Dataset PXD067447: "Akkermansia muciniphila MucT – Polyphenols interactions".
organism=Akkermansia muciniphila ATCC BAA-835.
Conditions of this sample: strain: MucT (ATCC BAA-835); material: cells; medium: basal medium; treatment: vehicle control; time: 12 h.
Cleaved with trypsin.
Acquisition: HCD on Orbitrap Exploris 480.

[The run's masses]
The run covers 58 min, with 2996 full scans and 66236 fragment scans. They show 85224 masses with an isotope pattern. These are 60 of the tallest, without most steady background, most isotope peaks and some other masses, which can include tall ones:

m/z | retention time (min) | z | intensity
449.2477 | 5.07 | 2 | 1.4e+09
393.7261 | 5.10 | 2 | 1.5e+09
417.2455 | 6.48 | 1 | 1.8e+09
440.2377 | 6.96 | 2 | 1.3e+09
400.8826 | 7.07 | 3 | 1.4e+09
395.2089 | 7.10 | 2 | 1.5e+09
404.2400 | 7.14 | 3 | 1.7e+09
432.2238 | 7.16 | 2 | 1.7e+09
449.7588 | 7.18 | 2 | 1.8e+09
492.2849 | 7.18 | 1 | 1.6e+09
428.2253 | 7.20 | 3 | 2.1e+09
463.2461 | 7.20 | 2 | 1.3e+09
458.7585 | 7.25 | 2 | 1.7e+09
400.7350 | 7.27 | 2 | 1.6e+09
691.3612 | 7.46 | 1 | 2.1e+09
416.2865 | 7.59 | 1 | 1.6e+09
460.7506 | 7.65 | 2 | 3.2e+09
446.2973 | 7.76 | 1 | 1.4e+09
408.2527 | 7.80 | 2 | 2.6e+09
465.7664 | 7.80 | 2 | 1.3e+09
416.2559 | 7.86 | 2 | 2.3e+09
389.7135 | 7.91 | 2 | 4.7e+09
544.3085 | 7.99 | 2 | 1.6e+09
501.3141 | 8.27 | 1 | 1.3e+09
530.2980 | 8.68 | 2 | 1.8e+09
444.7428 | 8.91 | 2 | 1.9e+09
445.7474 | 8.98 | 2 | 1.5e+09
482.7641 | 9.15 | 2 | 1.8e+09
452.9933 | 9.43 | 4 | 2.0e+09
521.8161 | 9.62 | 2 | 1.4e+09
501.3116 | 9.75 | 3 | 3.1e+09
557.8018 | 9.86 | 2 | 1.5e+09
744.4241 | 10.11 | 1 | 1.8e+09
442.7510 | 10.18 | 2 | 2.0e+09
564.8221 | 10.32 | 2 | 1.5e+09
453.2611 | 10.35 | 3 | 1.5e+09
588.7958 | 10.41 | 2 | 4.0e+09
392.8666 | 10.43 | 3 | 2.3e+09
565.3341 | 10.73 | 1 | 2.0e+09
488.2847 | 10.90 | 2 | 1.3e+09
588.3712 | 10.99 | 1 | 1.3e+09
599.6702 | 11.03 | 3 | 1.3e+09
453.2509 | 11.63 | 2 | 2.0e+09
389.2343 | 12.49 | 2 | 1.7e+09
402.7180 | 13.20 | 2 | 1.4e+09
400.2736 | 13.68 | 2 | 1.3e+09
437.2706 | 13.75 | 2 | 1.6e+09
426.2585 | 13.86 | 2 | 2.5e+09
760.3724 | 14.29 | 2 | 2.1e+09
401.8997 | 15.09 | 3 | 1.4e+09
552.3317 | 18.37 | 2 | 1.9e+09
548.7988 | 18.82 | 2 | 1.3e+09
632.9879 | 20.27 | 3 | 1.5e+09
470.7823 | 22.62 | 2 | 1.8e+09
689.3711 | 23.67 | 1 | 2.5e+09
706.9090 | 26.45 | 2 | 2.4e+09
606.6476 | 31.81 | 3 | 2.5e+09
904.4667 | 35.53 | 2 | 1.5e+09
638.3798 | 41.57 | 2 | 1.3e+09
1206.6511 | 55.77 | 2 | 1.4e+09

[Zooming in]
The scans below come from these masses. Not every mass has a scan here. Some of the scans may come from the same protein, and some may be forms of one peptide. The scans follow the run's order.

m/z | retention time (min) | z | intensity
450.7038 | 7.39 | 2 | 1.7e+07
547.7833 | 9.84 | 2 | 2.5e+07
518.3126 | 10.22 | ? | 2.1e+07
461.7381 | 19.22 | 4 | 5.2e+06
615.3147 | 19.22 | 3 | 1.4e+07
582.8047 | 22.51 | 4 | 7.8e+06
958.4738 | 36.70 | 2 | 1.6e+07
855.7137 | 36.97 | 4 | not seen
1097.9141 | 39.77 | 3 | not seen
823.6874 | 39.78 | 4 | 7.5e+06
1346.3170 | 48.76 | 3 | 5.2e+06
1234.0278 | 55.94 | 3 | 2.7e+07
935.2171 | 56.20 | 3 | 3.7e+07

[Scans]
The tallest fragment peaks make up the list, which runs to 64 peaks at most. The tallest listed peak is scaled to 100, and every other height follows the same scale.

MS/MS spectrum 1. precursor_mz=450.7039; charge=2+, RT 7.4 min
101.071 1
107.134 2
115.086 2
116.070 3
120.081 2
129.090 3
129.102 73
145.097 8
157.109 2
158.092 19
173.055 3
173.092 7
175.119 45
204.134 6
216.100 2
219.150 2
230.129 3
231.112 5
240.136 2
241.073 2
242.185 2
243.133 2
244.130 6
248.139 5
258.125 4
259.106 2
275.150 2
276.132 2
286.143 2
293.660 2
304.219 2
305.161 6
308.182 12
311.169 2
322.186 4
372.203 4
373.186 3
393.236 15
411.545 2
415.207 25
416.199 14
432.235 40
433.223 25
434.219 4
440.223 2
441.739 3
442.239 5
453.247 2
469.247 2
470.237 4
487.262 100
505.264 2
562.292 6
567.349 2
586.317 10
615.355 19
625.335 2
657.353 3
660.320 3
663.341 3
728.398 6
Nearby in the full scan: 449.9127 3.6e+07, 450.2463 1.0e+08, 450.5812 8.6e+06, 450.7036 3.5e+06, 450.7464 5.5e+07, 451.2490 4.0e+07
Possible sequences: no peptide assigned

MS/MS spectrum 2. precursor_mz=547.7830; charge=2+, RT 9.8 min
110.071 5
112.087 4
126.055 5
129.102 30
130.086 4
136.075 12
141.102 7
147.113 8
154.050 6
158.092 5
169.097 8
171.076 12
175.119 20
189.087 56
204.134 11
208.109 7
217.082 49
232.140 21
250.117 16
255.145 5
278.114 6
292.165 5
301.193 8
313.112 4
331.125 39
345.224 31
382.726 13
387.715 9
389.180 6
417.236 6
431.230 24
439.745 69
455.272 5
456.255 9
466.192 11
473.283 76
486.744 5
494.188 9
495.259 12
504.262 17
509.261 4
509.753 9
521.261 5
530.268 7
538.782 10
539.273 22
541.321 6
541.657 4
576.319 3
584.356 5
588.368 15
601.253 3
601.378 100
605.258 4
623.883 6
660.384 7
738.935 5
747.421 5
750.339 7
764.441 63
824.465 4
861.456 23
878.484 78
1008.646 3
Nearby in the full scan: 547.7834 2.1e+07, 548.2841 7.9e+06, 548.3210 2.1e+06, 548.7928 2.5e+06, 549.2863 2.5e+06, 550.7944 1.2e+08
Possible sequences:
1) SENYKQLGR 0.99
Annotation: 601.378 -> y(5)+, 878.484 -> y(7)+, 473.283 -> y(4)+, 439.745 -> y(7)++, 764.441 -> y(6)+, 189.087 -> a(2)+, 217.082 -> b(2)+, 331.125 -> b(3)+, 345.224 -> y(3)+, 431.230 -> y(7)-NH3++, 861.456 -> y(7)-NH3+, 539.273 -> precursor-NH3++, 232.140 -> y(2)+, 175.119 -> y(1)+, 504.262 -> y(8)++, 250.117 -> NY-CO internal, 382.726 -> y(6)++, 136.075 -> imm Y, 495.259 -> y(8)-H2O++, 466.192 -> a(4)+, 538.782 -> precursor-H2O++, 456.255 -> y(4)-NH3+, 494.188 -> b(4)+, 301.193 -> y(5)++, 750.339 -> b(6)+, 278.114 -> NY internal, 747.421 -> y(6)-NH3+, 292.165 -> YK internal, 455.272 -> y(4)-H2O+, 158.092 -> y(1)-NH3+, 584.356 -> y(5)-NH3+, 605.258 -> b(5)-NH3+, 313.112 -> b(3)-H2O+, 112.087 -> imm R-NH3

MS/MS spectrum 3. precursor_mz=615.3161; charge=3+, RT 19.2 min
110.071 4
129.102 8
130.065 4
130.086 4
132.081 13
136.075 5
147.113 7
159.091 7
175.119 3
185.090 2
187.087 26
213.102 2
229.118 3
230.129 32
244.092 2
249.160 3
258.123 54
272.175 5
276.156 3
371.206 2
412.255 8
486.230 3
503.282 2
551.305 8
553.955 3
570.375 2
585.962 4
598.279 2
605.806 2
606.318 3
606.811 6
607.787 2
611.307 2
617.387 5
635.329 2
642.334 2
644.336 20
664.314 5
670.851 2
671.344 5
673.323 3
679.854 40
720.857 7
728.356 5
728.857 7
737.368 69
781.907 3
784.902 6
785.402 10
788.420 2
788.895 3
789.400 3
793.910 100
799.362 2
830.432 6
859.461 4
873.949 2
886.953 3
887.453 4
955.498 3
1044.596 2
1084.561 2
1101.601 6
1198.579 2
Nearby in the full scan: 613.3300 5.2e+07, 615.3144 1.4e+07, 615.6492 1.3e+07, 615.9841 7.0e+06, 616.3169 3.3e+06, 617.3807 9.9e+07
Possible sequences:
1) AWLDAGEGGKARENLEK 0.99
Annotation: 793.910 -> y(15)++, 737.368 -> y(14)++, 258.123 -> b(2)+, 679.854 -> y(13)++, 230.129 -> a(2)+, 644.336 -> y(12)++, 785.402 -> y(15)-NH3++, 129.102 -> y(1)-H2O+, 551.305 -> y(10)++, 728.857 -> y(14)-NH3++, 147.113 -> y(1)+, 159.091 -> imm W, 606.811 -> b(12)++, 784.902 -> b(15)++, 1101.601 -> y(10)+, 728.356 -> b(14)++, 859.461 -> y(7)+, 130.086 -> y(1)-NH3+, 887.453 -> y(16)++ iso1, 276.156 -> y(2)+, 229.118 -> LD internal, 486.230 -> b(4)+, 886.953 -> y(16)++, 371.206 -> b(3)+, 670.851 -> y(13)-H2O++, 1084.561 -> y(10)-NH3+, 503.282 -> y(4)+, 244.092 -> EN internal, 788.420 -> y(6)+, 635.329 -> y(12)-H2O++

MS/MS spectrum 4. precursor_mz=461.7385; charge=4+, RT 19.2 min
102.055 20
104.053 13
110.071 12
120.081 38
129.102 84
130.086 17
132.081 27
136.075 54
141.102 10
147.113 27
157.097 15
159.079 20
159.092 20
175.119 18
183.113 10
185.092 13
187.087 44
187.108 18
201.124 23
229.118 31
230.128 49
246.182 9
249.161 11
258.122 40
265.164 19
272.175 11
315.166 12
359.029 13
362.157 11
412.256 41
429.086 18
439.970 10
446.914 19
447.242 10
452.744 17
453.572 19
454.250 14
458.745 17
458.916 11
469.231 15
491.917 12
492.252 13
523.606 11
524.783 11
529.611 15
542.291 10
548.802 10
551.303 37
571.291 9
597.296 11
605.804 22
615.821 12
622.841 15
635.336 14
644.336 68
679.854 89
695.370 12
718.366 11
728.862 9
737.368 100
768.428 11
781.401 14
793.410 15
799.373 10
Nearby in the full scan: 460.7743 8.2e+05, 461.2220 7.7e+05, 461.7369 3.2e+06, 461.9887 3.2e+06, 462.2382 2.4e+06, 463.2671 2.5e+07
Same neutral mass as scan 3, in a different charge state and at about the same time. Shared peaks include scan 3's b(2)+, y(1)+, y(10)++, y(12)++, y(13)++ and y(14)++.
Possible sequences:
1) AWLDAGEGGKARENLEK 0.99
Annotation: 737.368 -> y(14)++, 679.854 -> y(13)++, 129.102 -> y(1)-H2O+, 644.336 -> y(12)++, 230.128 -> a(2)+, 258.122 -> b(2)+, 551.303 -> y(10)++, 147.113 -> y(1)+, 102.055 -> imm E, 159.092 -> imm W, 453.572 -> y(13)+++, 130.086 -> y(1)-NH3+, 529.611 -> y(15)+++, 635.336 -> y(12)-H2O++, 492.252 -> y(14)+++ iso1, 615.821 -> y(11)++, 491.917 -> y(14)+++, 728.862 -> y(14)-NH3++

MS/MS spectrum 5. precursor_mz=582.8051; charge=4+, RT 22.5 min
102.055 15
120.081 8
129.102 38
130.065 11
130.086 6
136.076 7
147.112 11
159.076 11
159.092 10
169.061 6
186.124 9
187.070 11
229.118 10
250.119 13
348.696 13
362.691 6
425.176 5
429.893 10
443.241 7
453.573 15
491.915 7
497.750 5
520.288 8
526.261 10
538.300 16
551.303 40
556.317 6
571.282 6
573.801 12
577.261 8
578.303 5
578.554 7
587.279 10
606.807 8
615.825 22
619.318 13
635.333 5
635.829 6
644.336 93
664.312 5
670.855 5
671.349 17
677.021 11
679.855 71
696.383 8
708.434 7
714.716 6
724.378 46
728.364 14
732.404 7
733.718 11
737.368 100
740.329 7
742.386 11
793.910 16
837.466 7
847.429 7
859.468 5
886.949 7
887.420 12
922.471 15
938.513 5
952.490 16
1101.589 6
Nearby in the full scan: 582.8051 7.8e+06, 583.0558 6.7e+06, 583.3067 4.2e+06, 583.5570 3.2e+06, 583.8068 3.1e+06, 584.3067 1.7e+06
Compared with scan 3, this peptide measures about 484.26 Da heavier. The peaks in common include that scan's y(7)+, y(10)+, y(10)++, y(12)++, y(13)++, y(14)++, y(15)++ and y(16)++. Moved by the same mass: that scan's b(2)+ to 742.386 (b(7)+ here).
Possible sequences:
1) EGLGKAWLDAGEGGKARENLEK 0.99
Annotation: 737.368 -> y(14)++, 644.336 -> y(12)++, 679.855 -> y(13)++, 724.378 -> b(7)-H2O+, 551.303 -> y(10)++, 129.102 -> y(1)-H2O+, 615.825 -> y(11)++, 671.349 -> y(13)-NH3++, 952.490 -> b(9)-H2O+, 538.300 -> b(6)-H2O+, 793.910 -> y(15)++, 453.573 -> y(13)+++, 102.055 -> a(1)+, 922.471 -> y(17)++, 728.364 -> y(14)-H2O++, 147.112 -> y(1)+, 187.070 -> b(2)+, 742.386 -> b(7)+, 677.021 -> y(19)+++, 159.076 -> a(2)+, 733.718 -> y(21)+++, 159.092 -> imm W, 229.118 -> LD internal, 429.893 -> y(12)+++, 186.124 -> GK internal, 578.554 -> precursor-NH3++++, 886.949 -> y(16)++, 491.915 -> y(14)+++, 443.241 -> GKAW internal, 837.466 -> b(8)-H2O+, 130.086 -> y(1)-NH3+, 362.691 -> b(7)-H2O++, 169.061 -> b(2)-H2O+, 714.716 -> y(20)+++, 1101.589 -> y(10)+, 635.829 -> y(12)-NH3++, 670.855 -> y(13)-H2O++, 859.468 -> y(7)+, 578.303 -> precursor-H2O++++, 635.333 -> y(12)-H2O++

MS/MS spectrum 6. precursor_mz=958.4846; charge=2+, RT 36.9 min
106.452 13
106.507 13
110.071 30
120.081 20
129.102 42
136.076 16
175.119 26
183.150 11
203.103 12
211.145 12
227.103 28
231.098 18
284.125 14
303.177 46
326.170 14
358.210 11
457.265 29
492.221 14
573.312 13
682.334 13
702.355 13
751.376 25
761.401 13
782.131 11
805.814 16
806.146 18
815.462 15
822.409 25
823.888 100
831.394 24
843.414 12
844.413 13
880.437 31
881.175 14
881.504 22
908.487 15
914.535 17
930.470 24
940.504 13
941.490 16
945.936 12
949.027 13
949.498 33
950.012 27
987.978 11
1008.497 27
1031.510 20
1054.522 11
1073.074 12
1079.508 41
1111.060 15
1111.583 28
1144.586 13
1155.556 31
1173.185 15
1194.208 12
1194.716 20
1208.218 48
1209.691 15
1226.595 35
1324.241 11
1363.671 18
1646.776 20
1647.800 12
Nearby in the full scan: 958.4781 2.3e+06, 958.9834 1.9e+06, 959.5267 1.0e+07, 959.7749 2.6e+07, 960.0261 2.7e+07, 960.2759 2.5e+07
Possible sequences:
1) GVLPADHAFWAGLYDQR 0.90
Annotation: 823.888 -> y(14)++, 303.177 -> y(2)+, 129.102 -> a(2)+, 1226.595 -> y(10)+, 1155.556 -> y(9)+, 880.437 -> y(15)++, 110.071 -> imm H, 1008.497 -> y(8)+, 175.119 -> y(1)+, 751.376 -> y(6)+, 822.409 -> y(7)+, 1646.776 -> y(14)+, 120.081 -> imm F, 1363.671 -> y(11)+, 136.076 -> imm Y, 284.125 -> PAD internal, 492.221 -> PADHA internal, 682.334 -> y(11)++, 761.401 -> b(8)+

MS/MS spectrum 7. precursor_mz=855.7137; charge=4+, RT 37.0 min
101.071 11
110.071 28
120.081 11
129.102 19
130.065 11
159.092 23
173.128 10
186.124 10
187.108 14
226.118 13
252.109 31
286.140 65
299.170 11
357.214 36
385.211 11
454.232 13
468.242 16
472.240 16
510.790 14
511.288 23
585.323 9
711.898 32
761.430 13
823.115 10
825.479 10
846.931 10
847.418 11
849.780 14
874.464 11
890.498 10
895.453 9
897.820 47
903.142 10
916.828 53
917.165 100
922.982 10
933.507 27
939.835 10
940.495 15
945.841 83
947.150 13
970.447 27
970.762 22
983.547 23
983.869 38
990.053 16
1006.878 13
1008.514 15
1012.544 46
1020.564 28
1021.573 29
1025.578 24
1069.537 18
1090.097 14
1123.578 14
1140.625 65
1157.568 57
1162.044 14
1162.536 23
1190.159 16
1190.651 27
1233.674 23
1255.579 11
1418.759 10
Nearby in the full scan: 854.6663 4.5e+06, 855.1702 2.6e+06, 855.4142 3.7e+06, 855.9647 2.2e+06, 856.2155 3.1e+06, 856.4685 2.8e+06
Possible sequences:
1) LGDVSLSGPQSVTEALSEKVPGDRITAVFYRK 0.99
Annotation: 917.165 -> y(25)+++ iso1, 945.841 -> y(26)+++, 286.140 -> b(3)+, 1140.625 -> y(20)++, 916.828 -> y(25)+++, 897.820 -> y(24)+++, 1012.544 -> y(28)+++, 357.214 -> a(4)+, 711.898 -> y(12)++, 1190.651 -> y(21)++ iso1, 933.507 -> y(16)++, 1025.578 -> y(18)++, 1233.674 -> y(22)++, 129.102 -> y(1)-H2O+, 990.053 -> y(17)++, 1190.159 -> y(21)++, 472.240 -> b(5)+, 1090.097 -> y(19)++, 187.108 -> VS internal, 454.232 -> b(5)-H2O+, 761.430 -> y(13)++, 226.118 -> PQ internal, 385.211 -> b(4)+, 101.071 -> imm Q, 120.081 -> imm F, 825.479 -> y(14)++, 585.323 -> b(6)+

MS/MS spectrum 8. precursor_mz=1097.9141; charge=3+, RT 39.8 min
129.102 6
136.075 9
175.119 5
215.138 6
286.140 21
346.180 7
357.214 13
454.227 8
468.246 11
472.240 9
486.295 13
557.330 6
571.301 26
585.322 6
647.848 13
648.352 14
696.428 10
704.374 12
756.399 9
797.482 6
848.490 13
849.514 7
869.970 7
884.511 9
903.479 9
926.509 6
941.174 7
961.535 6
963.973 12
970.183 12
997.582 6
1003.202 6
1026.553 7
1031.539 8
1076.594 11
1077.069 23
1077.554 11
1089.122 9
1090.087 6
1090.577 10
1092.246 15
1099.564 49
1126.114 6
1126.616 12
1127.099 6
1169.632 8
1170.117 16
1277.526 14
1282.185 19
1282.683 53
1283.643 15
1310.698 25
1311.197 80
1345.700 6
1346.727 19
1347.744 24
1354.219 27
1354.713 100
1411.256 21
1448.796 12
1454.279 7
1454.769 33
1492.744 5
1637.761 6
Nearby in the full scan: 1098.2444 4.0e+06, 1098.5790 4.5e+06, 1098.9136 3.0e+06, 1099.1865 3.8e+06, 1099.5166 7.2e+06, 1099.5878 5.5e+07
Against scan 7, the neutral mass is about 128.11 Da lighter. Shared peaks include that scan's b(3)+, b(5)+ and b(6)+. Shifted by that mass, divided by the ion's charge: scan 7's y(12)++ to 647.848 (y(11)++ here), y(18)++ to 961.535 (y(17)++ here), y(20)++ to 1076.594 (y(19)++ here), y(21)++ to 1126.114 (y(20)++ here), y(22)++ to 1169.632 (y(21)++ here).
Possible sequences:
1) LGDVSLSGPQSVTEALSEKVPGDRITAVFYR 0.90
Annotation: 1354.713 -> b(27)++, 1282.683 -> y(23)++ iso1, 1354.219 -> y(25)++, 1310.698 -> y(24)++, 286.140 -> b(3)+, 1282.185 -> y(23)++, 1092.246 -> precursor-NH3+++, 648.352 -> y(11)++ iso1, 357.214 -> EKV internal, 647.848 -> y(11)++, 1126.616 -> y(20)++ iso1, 1076.594 -> y(19)++, 472.240 -> b(5)+, 756.399 -> y(6)+, 136.075 -> imm Y, 1169.632 -> y(21)++, 454.227 -> b(5)-H2O+, 1454.279 -> y(27)++, 1126.114 -> y(20)++, 961.535 -> y(17)++, 557.330 -> a(6)+, 1345.700 -> b(27)-H2O++, 585.322 -> b(6)+, 175.119 -> y(1)+

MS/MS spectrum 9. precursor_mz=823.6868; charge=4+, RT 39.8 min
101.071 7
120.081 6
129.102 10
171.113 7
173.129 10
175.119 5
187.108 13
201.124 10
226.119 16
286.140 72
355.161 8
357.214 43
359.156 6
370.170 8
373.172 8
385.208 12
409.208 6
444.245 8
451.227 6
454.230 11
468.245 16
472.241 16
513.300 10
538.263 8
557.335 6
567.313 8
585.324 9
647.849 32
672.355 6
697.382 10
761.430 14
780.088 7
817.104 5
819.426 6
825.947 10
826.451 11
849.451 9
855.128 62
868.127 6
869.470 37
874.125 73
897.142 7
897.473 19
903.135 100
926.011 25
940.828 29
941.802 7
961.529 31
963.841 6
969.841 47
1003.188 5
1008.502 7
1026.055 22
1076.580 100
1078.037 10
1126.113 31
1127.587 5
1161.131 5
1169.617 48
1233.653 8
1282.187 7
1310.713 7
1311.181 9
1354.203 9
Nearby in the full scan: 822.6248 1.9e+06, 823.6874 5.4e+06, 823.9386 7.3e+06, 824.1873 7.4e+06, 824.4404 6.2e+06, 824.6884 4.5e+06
The same neutral mass as scan 8, in a different charge state and at about the same time. The peaks in common include that scan's b(6)+, y(1)+, y(11)++, y(17)++, y(20)++, y(21)++, y(23)++ and y(25)++.
Possible sequences:
1) LGDVSLSGPQSVTEALSEKVPGDRITAVFYR 0.99
Annotation: 903.135 -> y(25)+++, 874.125 -> y(24)+++, 286.140 -> b(3)+, 855.128 -> y(23)+++, 1169.617 -> y(21)++, 969.841 -> y(27)+++, 357.214 -> a(4)+, 869.470 -> y(15)++, 647.849 -> y(11)++, 1126.113 -> y(20)++, 961.529 -> y(17)++, 940.828 -> y(26)+++, 926.011 -> y(16)++, 1026.055 -> y(18)++, 226.119 -> PQ internal, 472.241 -> b(5)+, 761.430 -> y(13)++, 187.108 -> VS internal, 385.208 -> b(4)+, 826.451 -> y(14)++ iso1, 454.230 -> b(5)-H2O+, 201.124 -> SL internal, 697.382 -> y(12)++, 513.300 -> y(8)++, 173.129 -> SL-CO internal, 825.947 -> y(14)++, 1354.203 -> y(25)++, 585.324 -> b(6)+, 1233.653 -> y(22)++, 567.313 -> b(6)-H2O+, 370.170 -> SGPQ internal, 444.245 -> a(5)+, 1282.187 -> y(23)++, 780.088 -> y(21)+++, 171.113 -> b(2)+, 101.071 -> imm Q, 672.355 -> b(7)+, 359.156 -> GDVS internal, 819.426 -> precursor-NH3++++, 120.081 -> imm F, 175.119 -> y(1)+

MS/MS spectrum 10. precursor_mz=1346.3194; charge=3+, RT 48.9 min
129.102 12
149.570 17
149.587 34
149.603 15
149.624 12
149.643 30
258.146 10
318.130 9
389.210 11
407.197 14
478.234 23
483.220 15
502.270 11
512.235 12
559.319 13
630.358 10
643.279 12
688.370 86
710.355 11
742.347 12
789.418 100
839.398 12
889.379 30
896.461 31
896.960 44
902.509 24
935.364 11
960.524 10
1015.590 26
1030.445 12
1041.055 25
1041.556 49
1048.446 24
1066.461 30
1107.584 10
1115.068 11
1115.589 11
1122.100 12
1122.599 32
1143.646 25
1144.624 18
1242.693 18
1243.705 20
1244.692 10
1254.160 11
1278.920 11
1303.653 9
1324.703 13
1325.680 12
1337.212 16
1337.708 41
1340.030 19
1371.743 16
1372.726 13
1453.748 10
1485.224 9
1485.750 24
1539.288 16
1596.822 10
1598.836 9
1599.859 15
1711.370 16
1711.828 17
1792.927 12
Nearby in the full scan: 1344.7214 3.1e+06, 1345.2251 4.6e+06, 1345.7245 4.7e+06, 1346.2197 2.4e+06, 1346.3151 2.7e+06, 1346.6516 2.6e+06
Possible sequences: no reliable match

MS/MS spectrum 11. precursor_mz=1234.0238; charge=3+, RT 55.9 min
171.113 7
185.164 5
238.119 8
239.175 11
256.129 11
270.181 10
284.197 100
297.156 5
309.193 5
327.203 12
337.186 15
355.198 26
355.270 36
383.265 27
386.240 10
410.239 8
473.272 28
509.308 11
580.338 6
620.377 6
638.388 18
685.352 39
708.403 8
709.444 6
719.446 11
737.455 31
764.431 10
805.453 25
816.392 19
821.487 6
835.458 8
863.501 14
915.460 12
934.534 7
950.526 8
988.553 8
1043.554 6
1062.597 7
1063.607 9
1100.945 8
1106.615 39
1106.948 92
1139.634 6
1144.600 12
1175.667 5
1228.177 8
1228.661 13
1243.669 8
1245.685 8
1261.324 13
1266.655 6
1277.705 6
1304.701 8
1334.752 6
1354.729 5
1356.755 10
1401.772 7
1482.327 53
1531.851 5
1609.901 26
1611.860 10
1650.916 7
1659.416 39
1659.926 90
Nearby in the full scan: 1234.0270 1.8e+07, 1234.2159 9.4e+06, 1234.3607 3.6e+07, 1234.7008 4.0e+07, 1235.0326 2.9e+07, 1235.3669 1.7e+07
Possible sequences:
1) LGIVPGTVPQALVAQLELSGFPGVLVTKVMPDSPAAK 0.90
Annotation: 284.197 -> b(3)+, 1659.926 -> y(33)++ iso1, 1482.327 -> y(29)++, 685.352 -> y(7)+, 1659.416 -> y(33)++, 355.270 -> a(4)+, 737.455 -> b(8)+, 473.272 -> y(5)+, 383.265 -> b(4)+, 355.198 -> VPGT internal, 1609.901 -> y(16)+, 805.453 -> y(16)++, 816.392 -> y(8)+, 638.388 -> b(7)+, 1144.600 -> y(11)+, 915.460 -> y(9)+, 256.129 -> PGT internal, 719.446 -> b(8)-H2O+, 509.308 -> PQALV internal, 1356.755 -> y(13)+, 270.181 -> GIV internal, 386.240 -> y(4)+, 1228.177 -> y(24)++, 238.119 -> PGT-H2O internal, 410.239 -> PQAL internal, 1243.669 -> y(12)+, 171.113 -> b(2)+, 620.377 -> b(7)-H2O+, 1043.554 -> y(10)+, 1139.634 -> y(34)+++, 1277.705 -> y(25)++, 297.156 -> PQA internal, 1531.851 -> y(30)++

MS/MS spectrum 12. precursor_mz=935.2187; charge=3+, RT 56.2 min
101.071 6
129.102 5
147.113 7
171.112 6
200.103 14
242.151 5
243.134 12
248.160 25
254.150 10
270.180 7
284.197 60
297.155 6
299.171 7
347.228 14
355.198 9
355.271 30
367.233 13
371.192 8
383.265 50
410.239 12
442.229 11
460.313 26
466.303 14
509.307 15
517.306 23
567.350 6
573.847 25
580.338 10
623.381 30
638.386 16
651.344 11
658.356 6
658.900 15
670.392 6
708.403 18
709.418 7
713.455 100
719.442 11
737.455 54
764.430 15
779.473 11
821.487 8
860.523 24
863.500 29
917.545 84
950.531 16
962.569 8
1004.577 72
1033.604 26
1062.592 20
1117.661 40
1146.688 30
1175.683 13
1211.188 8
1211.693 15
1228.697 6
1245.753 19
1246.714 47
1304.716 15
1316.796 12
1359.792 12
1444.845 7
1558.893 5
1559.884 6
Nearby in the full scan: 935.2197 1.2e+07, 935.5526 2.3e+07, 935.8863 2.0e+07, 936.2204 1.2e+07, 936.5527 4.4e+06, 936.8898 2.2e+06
Compared with scan 11, this peptide measures about 896.42 Da lighter. Shared peaks include that scan's b(2)+, b(3)+, b(4)+, b(7)+ and b(8)+. Moved by the same mass, divided by the ion's charge: that scan's y(33)++ to 1211.188 (y(24)++ here).
Possible sequences:
1) LGIVPGTVPQALVAQLELSGFPGVLVTK 0.99
Annotation: 713.455 -> y(7)+, 917.545 -> y(9)+, 1004.577 -> y(10)+, 284.197 -> b(3)+, 737.455 -> b(8)+, 383.265 -> b(4)+, 1246.714 -> y(12)+, 1117.661 -> y(11)+, 1146.688 -> b(12)+, 355.271 -> a(4)+, 460.313 -> y(4)+, 1033.604 -> b(11)+, 248.160 -> y(2)+, 860.523 -> y(8)+, 1245.753 -> b(13)+, 638.386 -> b(7)+, 1211.693 -> y(24)++ iso1, 509.307 -> PQALV internal, 347.228 -> y(3)+, 466.303 -> PGVLV internal, 200.103 -> QA internal, 367.233 -> GIVP internal, 1359.792 -> y(13)+, 1316.796 -> b(14)+, 243.134 -> LE internal, 410.239 -> PQAL internal, 442.229 -> AQLE internal, 719.442 -> b(8)-H2O+, 254.150 -> VPG internal, 355.198 -> VPGT internal, 371.192 -> QLE internal, 962.569 -> b(10)+, 1211.188 -> y(24)++, 147.113 -> y(1)+, 299.171 -> VAQ internal, 1444.845 -> b(15)+, 270.180 -> GIV internal, 171.112 -> b(2)+, 1228.697 -> y(12)-H2O+, 101.071 -> imm Q, 567.350 -> PGVLVT internal, 1559.884 -> y(15)+ iso1, 297.155 -> PQA internal, 1558.893 -> y(15)+, 129.102 -> y(1)-H2O+, 242.151 -> QL internal

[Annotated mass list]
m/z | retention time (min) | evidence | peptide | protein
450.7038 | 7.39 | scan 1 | unlabelled | -
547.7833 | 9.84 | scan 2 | SENYKQLGR | Tetratricopeptide TPR_2 repeat protein (B2UMH8)
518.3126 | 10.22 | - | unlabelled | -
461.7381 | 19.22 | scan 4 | AWLDAGEGGKARENLEK | Tetratricopeptide TPR_2 repeat protein (B2UMH8)
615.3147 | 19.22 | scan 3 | AWLDAGEGGKARENLEK | Tetratricopeptide TPR_2 repeat protein (B2UMH8)
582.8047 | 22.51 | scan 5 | EGLGKAWLDAGEGGKARENLEK | Tetratricopeptide TPR_2 repeat protein (B2UMH8)
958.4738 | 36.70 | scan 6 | GVLPADHAFWAGLYDQR | Tetratricopeptide TPR_2 repeat protein (B2UMH8)
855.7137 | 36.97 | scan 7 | LGDVSLSGPQSVTEALSEKVPGDRITAVFYRK | PDZ/DHR/GLGF domain protein (B2UN50)
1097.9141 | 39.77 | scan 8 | LGDVSLSGPQSVTEALSEKVPGDRITAVFYR | PDZ/DHR/GLGF domain protein (B2UN50)
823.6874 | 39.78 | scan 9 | LGDVSLSGPQSVTEALSEKVPGDRITAVFYR | PDZ/DHR/GLGF domain protein (B2UN50)
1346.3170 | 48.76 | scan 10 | unlabelled | -
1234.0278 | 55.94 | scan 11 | LGIVPGTVPQALVAQLELSGFPGVLVTKVMPDSPAAK | PDZ/DHR/GLGF domain protein (B2UN50)
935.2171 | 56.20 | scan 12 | LGIVPGTVPQALVAQLELSGFPGVLVTK | PDZ/DHR/GLGF domain protein (B2UN50)

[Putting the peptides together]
- Scans 2, 3, 4, 5 and 6: 4 peptides of Tetratricopeptide TPR_2 repeat protein (Amuc_1716, B2UMH8). These scans cover residues 336-352, 388-409 and 506-514 of its 555 residues.
- Scans 7, 8, 9, 11 and 12: 4 peptides of PDZ/DHR/GLGF domain protein (Amuc_1844, B2UN50). These scans cover residues 56-92 and 104-135 of its 319 residues.